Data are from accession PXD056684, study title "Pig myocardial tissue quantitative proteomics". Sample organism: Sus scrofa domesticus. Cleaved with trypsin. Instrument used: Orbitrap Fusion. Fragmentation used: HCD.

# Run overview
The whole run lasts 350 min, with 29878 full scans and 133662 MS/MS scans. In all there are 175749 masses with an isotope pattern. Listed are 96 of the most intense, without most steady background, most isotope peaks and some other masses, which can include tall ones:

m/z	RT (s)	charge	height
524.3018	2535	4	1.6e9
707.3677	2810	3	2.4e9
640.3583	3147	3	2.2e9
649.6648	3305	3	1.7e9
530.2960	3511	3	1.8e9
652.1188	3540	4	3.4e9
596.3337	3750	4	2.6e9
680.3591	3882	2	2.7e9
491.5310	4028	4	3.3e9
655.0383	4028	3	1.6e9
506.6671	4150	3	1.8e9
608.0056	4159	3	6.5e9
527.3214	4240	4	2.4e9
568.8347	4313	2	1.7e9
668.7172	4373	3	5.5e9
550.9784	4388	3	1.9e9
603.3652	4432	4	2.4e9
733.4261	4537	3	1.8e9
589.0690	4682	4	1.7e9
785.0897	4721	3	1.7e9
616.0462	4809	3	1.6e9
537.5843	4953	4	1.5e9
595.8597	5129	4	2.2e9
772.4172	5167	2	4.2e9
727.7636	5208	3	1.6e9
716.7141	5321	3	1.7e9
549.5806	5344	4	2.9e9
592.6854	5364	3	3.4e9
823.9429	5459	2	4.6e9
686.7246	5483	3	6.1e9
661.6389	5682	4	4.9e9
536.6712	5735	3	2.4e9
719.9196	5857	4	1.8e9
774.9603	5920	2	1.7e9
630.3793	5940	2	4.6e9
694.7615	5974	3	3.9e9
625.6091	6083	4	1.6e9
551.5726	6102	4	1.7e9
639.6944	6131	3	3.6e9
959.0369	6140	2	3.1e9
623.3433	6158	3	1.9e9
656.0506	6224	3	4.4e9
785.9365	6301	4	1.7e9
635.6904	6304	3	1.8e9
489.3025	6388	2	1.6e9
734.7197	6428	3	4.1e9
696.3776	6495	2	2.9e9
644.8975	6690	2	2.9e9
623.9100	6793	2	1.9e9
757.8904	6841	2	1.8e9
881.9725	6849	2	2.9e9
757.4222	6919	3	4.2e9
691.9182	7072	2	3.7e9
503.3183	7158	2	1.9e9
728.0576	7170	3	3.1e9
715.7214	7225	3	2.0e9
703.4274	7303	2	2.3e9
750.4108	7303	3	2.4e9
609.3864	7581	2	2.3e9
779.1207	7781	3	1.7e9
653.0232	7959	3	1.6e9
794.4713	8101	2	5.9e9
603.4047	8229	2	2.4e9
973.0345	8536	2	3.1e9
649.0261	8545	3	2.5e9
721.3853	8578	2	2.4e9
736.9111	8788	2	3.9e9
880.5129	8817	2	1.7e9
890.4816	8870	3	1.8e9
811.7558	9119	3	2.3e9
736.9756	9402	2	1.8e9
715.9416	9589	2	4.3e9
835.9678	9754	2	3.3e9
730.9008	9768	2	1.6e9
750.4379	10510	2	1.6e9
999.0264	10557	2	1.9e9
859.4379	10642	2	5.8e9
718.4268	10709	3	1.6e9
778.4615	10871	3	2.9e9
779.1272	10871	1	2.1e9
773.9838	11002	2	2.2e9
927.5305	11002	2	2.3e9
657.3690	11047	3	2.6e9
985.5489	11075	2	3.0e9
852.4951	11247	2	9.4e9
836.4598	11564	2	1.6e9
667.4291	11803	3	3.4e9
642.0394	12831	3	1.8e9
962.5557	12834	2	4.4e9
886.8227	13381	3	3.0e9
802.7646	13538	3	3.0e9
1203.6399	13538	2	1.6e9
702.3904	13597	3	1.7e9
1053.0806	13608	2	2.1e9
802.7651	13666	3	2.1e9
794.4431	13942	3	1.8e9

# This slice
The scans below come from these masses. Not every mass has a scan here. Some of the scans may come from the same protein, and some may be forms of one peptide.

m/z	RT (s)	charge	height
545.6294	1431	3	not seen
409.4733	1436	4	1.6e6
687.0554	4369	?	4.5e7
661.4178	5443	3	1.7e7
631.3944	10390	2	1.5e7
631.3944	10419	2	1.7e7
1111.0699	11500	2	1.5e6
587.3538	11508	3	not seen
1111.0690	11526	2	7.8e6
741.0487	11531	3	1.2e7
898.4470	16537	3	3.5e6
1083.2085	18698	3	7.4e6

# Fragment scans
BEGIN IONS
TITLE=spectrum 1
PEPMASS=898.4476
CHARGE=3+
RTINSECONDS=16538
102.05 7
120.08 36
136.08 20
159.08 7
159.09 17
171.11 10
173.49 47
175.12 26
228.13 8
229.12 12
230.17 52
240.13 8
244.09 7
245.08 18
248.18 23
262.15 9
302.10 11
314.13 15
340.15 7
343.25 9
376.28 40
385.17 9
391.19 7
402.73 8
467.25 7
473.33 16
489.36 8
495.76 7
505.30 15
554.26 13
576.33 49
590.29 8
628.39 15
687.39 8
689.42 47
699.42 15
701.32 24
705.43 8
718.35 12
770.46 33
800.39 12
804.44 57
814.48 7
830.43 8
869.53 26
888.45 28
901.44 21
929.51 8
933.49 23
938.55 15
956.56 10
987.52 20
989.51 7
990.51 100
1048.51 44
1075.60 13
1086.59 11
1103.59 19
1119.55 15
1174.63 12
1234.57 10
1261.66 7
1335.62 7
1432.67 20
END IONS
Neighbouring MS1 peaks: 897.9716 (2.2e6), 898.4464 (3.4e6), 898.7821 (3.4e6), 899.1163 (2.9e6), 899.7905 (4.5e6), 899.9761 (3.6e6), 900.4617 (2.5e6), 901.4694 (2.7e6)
Best candidate: [+229.1629]-AGFALDEGLASPTDAFTVFYSER
Assignment confidence: secure
Other contenders: none
Protein: Aminoacylase-1 (ACY1, P37111)
Annotated peaks:
m/z 175.12: y1
m/z 391.19: y3
m/z 554.26: y4
m/z 701.32: y5
m/z 800.39: y6
m/z 901.44: y7
m/z 1048.51: y8
m/z 1119.55: y9
m/z 1234.57: y10
m/z 1335.62: y11
m/z 1432.67: y12
m/z 505.30: b3
m/z 576.33: b4
m/z 689.42: b5
m/z 804.44: b6
m/z 933.49: b7
m/z 990.51: b8
m/z 1103.59: b9
m/z 1174.63: b10
m/z 1261.66: b11
m/z 1075.60: a9
m/z 159.08: int AS
m/z 171.11: int GL
m/z 229.12: int LD
m/z 245.08: int DE
m/z 302.10: int DEG
m/z 314.13: int PTD
m/z 385.17: int PTDA
m/z 102.05: immonium E
m/z 120.08: immonium F
m/z 136.08: immonium Y
m/z 230.17: whole tag
Likely co-fragmented peptide: [+229.1629]-LLGDAAVSFTENC[+57.0215]VVGIQANTER (3+), giving y5 590.29, b4 628.39, b5 699.42, y6 718.35, b6 770.46, b7 869.53, y8 888.45, b8 956.56, y9 987.52, y10 1086.59

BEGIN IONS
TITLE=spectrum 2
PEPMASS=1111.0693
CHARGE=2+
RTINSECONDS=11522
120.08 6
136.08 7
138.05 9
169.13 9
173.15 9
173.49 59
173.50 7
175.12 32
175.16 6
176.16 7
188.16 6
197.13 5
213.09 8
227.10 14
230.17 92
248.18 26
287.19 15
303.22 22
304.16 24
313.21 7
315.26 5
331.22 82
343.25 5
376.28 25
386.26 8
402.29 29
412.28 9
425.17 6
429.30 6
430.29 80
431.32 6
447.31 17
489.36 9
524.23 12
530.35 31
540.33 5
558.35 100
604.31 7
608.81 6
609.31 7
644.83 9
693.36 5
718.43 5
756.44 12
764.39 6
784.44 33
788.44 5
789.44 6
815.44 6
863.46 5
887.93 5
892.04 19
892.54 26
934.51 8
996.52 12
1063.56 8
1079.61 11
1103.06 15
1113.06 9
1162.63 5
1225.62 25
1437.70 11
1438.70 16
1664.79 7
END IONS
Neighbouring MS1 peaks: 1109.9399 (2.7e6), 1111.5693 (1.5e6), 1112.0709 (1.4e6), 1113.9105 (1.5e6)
Best candidate: [+229.1629]-TVQPEPDYGAAVAFLEER
Assignment confidence: secure
Other contenders: none
Protein: Aminoacylase-1 (ACY1, P37111)
Annotated peaks:
m/z 175.12: y1
m/z 304.16: y2
m/z 693.36: y5
m/z 764.39: y6
m/z 863.46: y7
m/z 934.51: y8
m/z 1225.62: y11
m/z 1437.70: y13
m/z 331.22: b1
m/z 430.29: b2
m/z 558.35: b3
m/z 784.44: b5
m/z 996.52: b7
m/z 604.31: y11-H2O++
m/z 412.28: b2-H2O
m/z 540.33: b3-H2O
m/z 303.22: a1
m/z 402.29: a2
m/z 530.35: a3
m/z 756.44: a5
m/z 213.09: int PD
m/z 227.10: int PE
m/z 120.08: immonium F
m/z 136.08: immonium Y
m/z 230.17: whole tag
m/z 1438.70: y13 M+1

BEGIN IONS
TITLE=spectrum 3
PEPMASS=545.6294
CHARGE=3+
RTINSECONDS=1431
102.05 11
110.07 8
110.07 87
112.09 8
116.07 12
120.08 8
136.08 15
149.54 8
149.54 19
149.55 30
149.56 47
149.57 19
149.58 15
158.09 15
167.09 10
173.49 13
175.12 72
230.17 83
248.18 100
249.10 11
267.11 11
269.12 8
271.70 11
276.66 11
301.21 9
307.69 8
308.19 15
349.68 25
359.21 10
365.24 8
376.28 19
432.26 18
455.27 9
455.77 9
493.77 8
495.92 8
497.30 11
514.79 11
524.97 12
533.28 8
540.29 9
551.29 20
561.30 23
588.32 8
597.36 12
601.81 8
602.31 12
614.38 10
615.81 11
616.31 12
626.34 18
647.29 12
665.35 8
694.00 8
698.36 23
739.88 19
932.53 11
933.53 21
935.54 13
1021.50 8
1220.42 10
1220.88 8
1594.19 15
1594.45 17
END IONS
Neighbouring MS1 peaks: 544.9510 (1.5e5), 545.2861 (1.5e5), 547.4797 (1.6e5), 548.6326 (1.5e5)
Best candidate: [+229.1629]-LRDWHHEVSAR
Assignment confidence: secure
Other contenders: none
Protein: PDZ and LIM domain 5 (PDLIM5, A0A8D1VG76)
Annotated peaks:
m/z 175.12: y1
m/z 432.26: y4
m/z 561.30: y5
m/z 698.36: y6
m/z 349.68: y6++
m/z 1021.50: y8
m/z 614.38: b3
m/z 307.69: b3++
m/z 602.31: b7++
m/z 158.09: y1-NH3
m/z 597.36: b3-NH3
m/z 102.05: immonium E
m/z 110.07: immonium H
m/z 112.09: immonium R-NH3
m/z 230.17: whole tag

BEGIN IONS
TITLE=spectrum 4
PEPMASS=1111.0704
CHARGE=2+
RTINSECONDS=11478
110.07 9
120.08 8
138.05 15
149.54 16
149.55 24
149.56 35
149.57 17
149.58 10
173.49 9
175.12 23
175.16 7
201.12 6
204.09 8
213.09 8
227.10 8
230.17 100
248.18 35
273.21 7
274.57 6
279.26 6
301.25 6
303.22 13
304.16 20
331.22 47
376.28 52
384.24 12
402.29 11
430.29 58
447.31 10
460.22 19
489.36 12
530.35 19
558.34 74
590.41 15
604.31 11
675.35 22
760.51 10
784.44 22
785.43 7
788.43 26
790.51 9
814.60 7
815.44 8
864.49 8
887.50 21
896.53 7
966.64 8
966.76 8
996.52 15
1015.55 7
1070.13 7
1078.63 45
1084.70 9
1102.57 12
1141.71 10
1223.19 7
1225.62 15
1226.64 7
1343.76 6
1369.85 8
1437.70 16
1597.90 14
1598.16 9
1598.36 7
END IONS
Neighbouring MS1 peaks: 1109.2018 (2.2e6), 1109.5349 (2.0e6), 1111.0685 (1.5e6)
Same precursor as scan 2. The peaks in common include that scan's b2, b3, b5, b7, y1, y2, y11 and y13.
Best candidate: [+229.1629]-TVQPEPDYGAAVAFLEER
Assignment confidence: probable
Other contenders: none
Protein: Aminoacylase-1 (ACY1, P37111)
Annotated peaks:
m/z 175.12: y1
m/z 304.16: y2
m/z 1225.62: y11
m/z 1437.70: y13
m/z 331.22: b1
m/z 430.29: b2
m/z 558.34: b3
m/z 784.44: b5
m/z 996.52: b7
m/z 675.35: y5-H2O
m/z 604.31: y11-H2O++
m/z 303.22: a1
m/z 402.29: a2
m/z 530.35: a3
m/z 1102.57: precursor-NH3++
m/z 120.08: immonium F
m/z 230.17: whole tag

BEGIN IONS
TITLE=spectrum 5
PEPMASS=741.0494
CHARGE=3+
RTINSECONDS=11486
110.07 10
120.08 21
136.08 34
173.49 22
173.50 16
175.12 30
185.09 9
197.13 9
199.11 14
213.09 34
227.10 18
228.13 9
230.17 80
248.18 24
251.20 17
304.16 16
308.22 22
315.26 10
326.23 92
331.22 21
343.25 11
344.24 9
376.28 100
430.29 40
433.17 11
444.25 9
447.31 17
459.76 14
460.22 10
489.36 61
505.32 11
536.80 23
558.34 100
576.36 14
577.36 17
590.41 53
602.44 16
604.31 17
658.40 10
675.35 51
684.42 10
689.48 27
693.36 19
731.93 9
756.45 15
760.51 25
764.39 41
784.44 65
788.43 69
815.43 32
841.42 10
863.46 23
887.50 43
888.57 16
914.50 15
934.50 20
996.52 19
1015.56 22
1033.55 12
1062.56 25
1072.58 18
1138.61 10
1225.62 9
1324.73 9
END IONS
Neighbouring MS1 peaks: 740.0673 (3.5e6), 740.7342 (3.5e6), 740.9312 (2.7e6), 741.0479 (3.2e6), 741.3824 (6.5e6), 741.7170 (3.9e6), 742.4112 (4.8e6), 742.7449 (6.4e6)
The same neutral mass as scan 4, in a different charge state and at about the same time. Shared peaks include that scan's b1, b2, b3, b5, b7, y1, y2 and y11.
Best candidate: [+229.1629]-TVQPEPDYGAAVAFLEER
Assignment confidence: secure
Other contenders: none
Protein: Aminoacylase-1 (ACY1, P37111)
Annotated peaks:
m/z 175.12: y1
m/z 304.16: y2
m/z 693.36: y5
m/z 764.39: y6
m/z 863.46: y7
m/z 934.50: y8
m/z 1062.56: y10
m/z 1225.62: y11
m/z 331.22: b1
m/z 430.29: b2
m/z 558.34: b3
m/z 784.44: b5
m/z 996.52: b7
m/z 675.35: y5-H2O
m/z 604.31: y11-H2O++
m/z 756.45: a5
m/z 433.17: int PDYG
m/z 120.08: immonium F
m/z 136.08: immonium Y
m/z 230.17: whole tag

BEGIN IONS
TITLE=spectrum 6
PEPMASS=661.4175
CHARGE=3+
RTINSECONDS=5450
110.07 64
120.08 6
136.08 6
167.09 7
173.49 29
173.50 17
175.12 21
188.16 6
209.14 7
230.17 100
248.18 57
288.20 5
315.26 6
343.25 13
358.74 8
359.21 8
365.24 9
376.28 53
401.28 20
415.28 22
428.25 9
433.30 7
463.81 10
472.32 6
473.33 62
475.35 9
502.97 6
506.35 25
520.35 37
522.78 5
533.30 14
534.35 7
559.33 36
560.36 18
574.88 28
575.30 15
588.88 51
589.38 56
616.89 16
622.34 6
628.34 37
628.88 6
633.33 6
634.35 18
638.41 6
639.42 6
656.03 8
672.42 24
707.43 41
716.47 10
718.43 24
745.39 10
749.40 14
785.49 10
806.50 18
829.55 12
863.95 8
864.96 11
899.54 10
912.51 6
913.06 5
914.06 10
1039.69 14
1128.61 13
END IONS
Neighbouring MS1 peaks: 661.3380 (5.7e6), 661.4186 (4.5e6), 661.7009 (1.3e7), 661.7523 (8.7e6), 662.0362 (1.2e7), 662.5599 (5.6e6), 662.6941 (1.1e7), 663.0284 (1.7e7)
Best candidate: [+229.1629]-EK[+229.1629]IPLHVFSPK[+229.1629]
Assignment confidence: secure
Other contenders: none
Protein: PDZ and LIM domain 5 (PDLIM5, A0A8D1VG76)
Annotated peaks:
m/z 376.28: y1
m/z 473.33: y2
m/z 560.36: y3
m/z 707.43: y4
m/z 806.50: y5
m/z 359.21: b1
m/z 716.47: b2
m/z 358.74: b2++
m/z 829.55: b3
m/z 415.28: b3++
m/z 463.81: b4++
m/z 1039.69: b5
m/z 520.35: b5++
m/z 588.88: b6++
m/z 638.41: b7++
m/z 110.07: immonium H
m/z 120.08: immonium F
m/z 230.17: whole tag
Likely co-fragmented peptide: [+229.1629]-LTDIINNDHENVK[+229.1629] (3+), giving y2 475.35, b3 559.33, y3 589.38, b4 672.42, y4 718.43, b5 785.49, b6 899.54, b8 1128.61

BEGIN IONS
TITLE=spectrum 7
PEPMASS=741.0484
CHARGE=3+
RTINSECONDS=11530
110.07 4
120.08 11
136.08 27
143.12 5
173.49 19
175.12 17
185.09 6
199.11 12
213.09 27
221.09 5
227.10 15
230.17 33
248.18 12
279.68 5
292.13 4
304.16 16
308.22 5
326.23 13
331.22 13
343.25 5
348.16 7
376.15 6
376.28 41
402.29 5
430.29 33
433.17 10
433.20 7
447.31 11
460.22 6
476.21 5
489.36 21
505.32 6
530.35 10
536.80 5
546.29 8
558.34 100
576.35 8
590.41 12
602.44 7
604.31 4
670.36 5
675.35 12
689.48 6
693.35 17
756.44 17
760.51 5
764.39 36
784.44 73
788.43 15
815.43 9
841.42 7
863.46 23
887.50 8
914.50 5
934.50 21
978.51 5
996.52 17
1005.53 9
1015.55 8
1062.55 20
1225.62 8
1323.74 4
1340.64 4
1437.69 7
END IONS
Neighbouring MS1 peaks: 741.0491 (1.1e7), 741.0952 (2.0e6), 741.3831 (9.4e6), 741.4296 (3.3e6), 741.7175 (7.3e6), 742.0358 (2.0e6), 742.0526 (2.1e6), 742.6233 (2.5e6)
The same neutral mass as scan 2, in a different charge state and at about the same time. Shared peaks include that scan's y1, y2, y5, y6, y7, y8, y11 and y13.
Best candidate: [+229.1629]-TVQPEPDYGAAVAFLEER
Assignment confidence: secure
Other contenders: none
Protein: Aminoacylase-1 (ACY1, P37111)
Annotated peaks:
m/z 175.12: y1
m/z 304.16: y2
m/z 433.20: y3
m/z 546.29: y4
m/z 693.35: y5
m/z 764.39: y6
m/z 863.46: y7
m/z 934.50: y8
m/z 1005.53: y9
m/z 1062.55: y10
m/z 1225.62: y11
m/z 1340.64: y12
m/z 1437.69: y13
m/z 331.22: b1
m/z 430.29: b2
m/z 558.34: b3
m/z 784.44: b5
m/z 996.52: b7
m/z 675.35: y5-H2O
m/z 978.51: b7-H2O
m/z 402.29: a2
m/z 530.35: a3
m/z 756.44: a5
m/z 185.09: int PD-CO
m/z 199.11: int PE-CO
m/z 213.09: int PD
m/z 221.09: int YG
m/z 227.10: int PE
m/z 292.13: int YGA
m/z 376.15: int PDY
m/z 433.17: int PDYG
m/z 120.08: immonium F
m/z 136.08: immonium Y
m/z 230.17: whole tag

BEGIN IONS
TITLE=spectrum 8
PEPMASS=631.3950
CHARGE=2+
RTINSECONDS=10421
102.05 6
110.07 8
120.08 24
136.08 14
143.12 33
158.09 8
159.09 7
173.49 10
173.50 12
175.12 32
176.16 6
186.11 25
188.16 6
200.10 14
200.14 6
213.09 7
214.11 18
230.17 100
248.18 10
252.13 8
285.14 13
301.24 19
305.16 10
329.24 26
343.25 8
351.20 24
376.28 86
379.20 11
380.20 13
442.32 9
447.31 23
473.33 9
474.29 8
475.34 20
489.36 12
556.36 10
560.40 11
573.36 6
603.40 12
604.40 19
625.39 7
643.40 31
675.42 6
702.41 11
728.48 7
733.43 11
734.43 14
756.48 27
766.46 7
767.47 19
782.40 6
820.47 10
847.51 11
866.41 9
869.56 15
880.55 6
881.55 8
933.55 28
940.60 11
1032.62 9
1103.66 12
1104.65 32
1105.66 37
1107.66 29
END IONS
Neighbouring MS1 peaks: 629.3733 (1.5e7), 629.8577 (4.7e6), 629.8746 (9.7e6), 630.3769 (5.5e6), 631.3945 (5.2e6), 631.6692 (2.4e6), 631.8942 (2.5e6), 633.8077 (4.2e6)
Best candidate: [+229.1629]-VINSILAFR
Assignment confidence: secure
Other contenders: none
Protein: Aminoacylase-1 (ACY1, P37111)
Annotated peaks:
m/z 175.12: y1
m/z 820.47: y7
m/z 933.55: y8
m/z 329.24: b1
m/z 442.32: b2
m/z 556.36: b3
m/z 643.40: b4
m/z 756.48: b5
m/z 869.56: b6
m/z 940.60: b7
m/z 158.09: y1-NH3
m/z 305.16: y2-NH3
m/z 625.39: b4-H2O
m/z 301.24: a1
m/z 728.48: a5
m/z 120.08: immonium F
m/z 230.17: whole tag

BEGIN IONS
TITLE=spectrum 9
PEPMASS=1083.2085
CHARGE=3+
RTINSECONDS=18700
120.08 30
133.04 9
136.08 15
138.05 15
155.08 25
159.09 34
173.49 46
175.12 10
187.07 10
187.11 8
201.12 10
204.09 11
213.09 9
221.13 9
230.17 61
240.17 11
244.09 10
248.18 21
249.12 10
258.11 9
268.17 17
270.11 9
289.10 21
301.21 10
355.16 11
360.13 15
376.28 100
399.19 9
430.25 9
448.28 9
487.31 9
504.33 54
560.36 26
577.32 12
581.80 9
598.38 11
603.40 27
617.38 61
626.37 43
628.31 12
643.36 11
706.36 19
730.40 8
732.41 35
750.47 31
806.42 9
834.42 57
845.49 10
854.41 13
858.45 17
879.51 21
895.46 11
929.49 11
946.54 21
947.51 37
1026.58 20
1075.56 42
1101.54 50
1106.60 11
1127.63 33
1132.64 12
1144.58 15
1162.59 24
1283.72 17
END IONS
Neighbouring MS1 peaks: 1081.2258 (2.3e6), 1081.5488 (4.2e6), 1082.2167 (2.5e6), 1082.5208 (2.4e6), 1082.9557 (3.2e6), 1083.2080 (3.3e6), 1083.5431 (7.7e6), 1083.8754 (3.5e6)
Best candidate: [+229.1629]-AFEEQLQSWC[+57.0215]QAAGEGVTFEFVQK[+229.1629]
Assignment confidence: secure
Other contenders: none
Protein: Aminoacylase-1 (ACY1, P37111)
Annotated peaks:
m/z 376.28: y1
m/z 504.33: y2
m/z 603.40: y3
m/z 750.47: y4
m/z 879.51: y5
m/z 1026.58: y6
m/z 1127.63: y7
m/z 1283.72: y9
m/z 301.21: b1
m/z 448.28: b2
m/z 577.32: b3
m/z 706.36: b4
m/z 834.42: b5
m/z 947.51: b6
m/z 1075.56: b7
m/z 1162.59: b8
m/z 487.31: y2-NH3
m/z 929.49: b6-H2O
m/z 1144.58: b8-H2O
m/z 806.42: a5
m/z 187.07: int GE
m/z 201.12: int VT
m/z 221.13: int TF-CO
m/z 244.09: int GEG
m/z 249.12: int TF
m/z 258.11: int EQ
m/z 289.10: int C[+57.0215]Q
m/z 360.13: int C[+57.0215]QA
m/z 120.08: immonium F
m/z 133.04: immonium C(cam)
m/z 159.09: immonium W
m/z 230.17: whole tag

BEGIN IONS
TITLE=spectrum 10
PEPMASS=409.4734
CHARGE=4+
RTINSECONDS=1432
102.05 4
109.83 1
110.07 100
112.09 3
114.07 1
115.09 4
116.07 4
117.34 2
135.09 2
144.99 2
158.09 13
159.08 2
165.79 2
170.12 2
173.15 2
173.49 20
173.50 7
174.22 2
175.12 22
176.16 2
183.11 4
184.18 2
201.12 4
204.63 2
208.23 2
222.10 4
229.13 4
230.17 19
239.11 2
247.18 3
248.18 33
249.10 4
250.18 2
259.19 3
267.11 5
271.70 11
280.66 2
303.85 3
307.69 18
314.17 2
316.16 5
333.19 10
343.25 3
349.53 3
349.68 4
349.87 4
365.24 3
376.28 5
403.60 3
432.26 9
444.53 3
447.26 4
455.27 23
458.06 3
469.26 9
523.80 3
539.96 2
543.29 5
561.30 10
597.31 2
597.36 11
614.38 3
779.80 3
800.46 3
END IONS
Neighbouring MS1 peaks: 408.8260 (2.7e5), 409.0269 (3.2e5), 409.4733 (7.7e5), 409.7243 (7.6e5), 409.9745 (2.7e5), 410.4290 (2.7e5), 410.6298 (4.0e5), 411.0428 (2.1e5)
The same neutral mass as scan 3, in a different charge state and at about the same time. Recurring here: scan 3's b3, b3++, y1, y4, y5 and y6++.
Best candidate: [+229.1629]-LRDWHHEVSAR
Assignment confidence: secure
Other contenders: none
Protein: PDZ and LIM domain 5 (PDLIM5, A0A8D1VG76)
Annotated peaks:
m/z 175.12: y1
m/z 333.19: y3
m/z 432.26: y4
m/z 561.30: y5
m/z 349.68: y6++
m/z 343.25: b1
m/z 250.18: b2++
m/z 614.38: b3
m/z 307.69: b3++
m/z 800.46: b4
m/z 469.26: b5++
m/z 158.09: y1-NH3
m/z 229.13: y2-NH3
m/z 316.16: y3-NH3
m/z 543.29: y5-H2O
m/z 597.36: b3-NH3
m/z 159.08: int SA
m/z 239.11: int HE-CO
m/z 249.10: int HE-H2O
m/z 267.11: int HE
m/z 102.05: immonium E
m/z 110.07: immonium H
m/z 112.09: immonium R-NH3
m/z 230.17: whole tag

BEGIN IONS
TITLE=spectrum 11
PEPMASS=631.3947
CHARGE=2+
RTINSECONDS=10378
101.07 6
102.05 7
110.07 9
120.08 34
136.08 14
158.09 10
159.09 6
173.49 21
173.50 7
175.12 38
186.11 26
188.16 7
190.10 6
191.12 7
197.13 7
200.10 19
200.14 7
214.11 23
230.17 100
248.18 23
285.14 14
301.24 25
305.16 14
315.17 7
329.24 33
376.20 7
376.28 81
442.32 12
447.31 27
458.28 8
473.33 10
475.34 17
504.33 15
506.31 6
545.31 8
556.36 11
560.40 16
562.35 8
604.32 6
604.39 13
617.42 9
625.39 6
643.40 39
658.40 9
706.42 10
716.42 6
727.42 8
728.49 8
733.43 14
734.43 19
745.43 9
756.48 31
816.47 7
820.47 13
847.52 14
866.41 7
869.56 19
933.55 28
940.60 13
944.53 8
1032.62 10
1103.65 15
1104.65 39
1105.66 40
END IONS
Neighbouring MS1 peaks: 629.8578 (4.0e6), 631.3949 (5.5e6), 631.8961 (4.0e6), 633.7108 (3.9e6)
The same precursor as scan 8. Recurring here: that scan's b3, b4, b5, b6, b7, y1, y7 and y8.
Best candidate: [+229.1629]-VINSILAFR
Assignment confidence: secure
Other contenders: none
Protein: Aminoacylase-1 (ACY1, P37111)
Annotated peaks:
m/z 175.12: y1
m/z 506.31: y4
m/z 706.42: y6
m/z 820.47: y7
m/z 933.55: y8
m/z 329.24: b1
m/z 442.32: b2
m/z 556.36: b3
m/z 643.40: b4
m/z 756.48: b5
m/z 869.56: b6
m/z 940.60: b7
m/z 158.09: y1-NH3
m/z 305.16: y2-NH3
m/z 376.20: y3-NH3
m/z 625.39: b4-H2O
m/z 301.24: a1
m/z 728.49: a5
m/z 315.17: int INS
m/z 120.08: immonium F
m/z 230.17: whole tag
Likely co-fragmented peptide: [+229.1629]-IDSLSAQLSQLQK[+229.1629] (3+), giving y1 376.28, b2 458.28, y2 504.33, b3 545.31, y3 617.42, b4 658.40, b5 745.43, b6 816.47, b7 944.53

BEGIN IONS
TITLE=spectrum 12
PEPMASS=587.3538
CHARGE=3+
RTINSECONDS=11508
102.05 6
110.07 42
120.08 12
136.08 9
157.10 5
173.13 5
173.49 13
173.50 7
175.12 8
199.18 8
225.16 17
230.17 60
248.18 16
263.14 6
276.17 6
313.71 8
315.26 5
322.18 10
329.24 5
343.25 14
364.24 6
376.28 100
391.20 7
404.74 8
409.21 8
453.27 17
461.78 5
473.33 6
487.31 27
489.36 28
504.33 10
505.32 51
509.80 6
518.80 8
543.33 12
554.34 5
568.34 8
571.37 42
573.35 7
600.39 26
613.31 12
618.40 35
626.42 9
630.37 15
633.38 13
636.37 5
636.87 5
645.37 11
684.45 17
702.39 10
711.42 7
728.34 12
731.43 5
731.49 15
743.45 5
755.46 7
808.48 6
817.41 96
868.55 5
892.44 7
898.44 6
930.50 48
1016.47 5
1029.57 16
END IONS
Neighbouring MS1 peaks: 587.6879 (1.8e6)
Best candidate: [+229.1629]-LTEEDLVLLEK[+229.1629]
Assignment confidence: secure
Other contenders: none
Protein: Phospholipase A-2-activating protein (PLAA, A0A0B8RTC9)
Annotated peaks:
m/z 376.28: y1
m/z 505.32: y2
m/z 618.40: y3
m/z 731.49: y4
m/z 343.25: b1
m/z 573.35: b3
m/z 702.39: b4
m/z 817.41: b5
m/z 930.50: b6
m/z 1029.57: b7
m/z 487.31: y2-H2O
m/z 600.39: y3-H2O
m/z 315.26: a1
m/z 102.05: immonium E
m/z 230.17: whole tag
Likely co-fragmented peptide: [+229.1629]-VVDSLQTSLDAETR (3+), giving y1 175.12, y2 276.17, b3 543.33, b4 630.37, b5 743.45, y8 892.44

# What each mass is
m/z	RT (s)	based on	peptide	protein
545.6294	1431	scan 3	[+229.1629]-LRDWHHEVSAR	PDLIM5
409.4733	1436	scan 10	[+229.1629]-LRDWHHEVSAR	PDLIM5
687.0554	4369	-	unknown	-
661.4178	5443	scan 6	[+229.1629]-EK[+229.1629]IPLHVFSPK[+229.1629]	PDLIM5
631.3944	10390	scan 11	[+229.1629]-VINSILAFR	ACY1
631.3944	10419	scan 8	[+229.1629]-VINSILAFR	ACY1
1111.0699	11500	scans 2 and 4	[+229.1629]-TVQPEPDYGAAVAFLEER	ACY1
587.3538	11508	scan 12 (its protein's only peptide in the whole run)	[+229.1629]-LTEEDLVLLEK[+229.1629]	PLAA (rests on one peptide)
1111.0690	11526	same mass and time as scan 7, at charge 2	[+229.1629]-TVQPEPDYGAAVAFLEER	ACY1
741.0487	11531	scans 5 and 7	[+229.1629]-TVQPEPDYGAAVAFLEER	ACY1
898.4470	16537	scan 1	[+229.1629]-AGFALDEGLASPTDAFTVFYSER	ACY1
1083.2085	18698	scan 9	[+229.1629]-AFEEQLQSWC[+57.0215]QAAGEGVTFEFVQK[+229.1629]	ACY1

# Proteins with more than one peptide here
- Scans 1, 2, 4, 5, 7, 8, 9 and 11: 4 peptides of Aminoacylase-1 (ACY1, P37111). These scans cover residues 24-41, 169-191, 222-230 and 284-307 of its 407 residues.
- Scans 3, 6 and 10: 2 peptides of PDZ and LIM domain 5 (PDLIM5, A0A8D1VG76). These scans cover residues 206-216 and 220-230 of its 235 residues.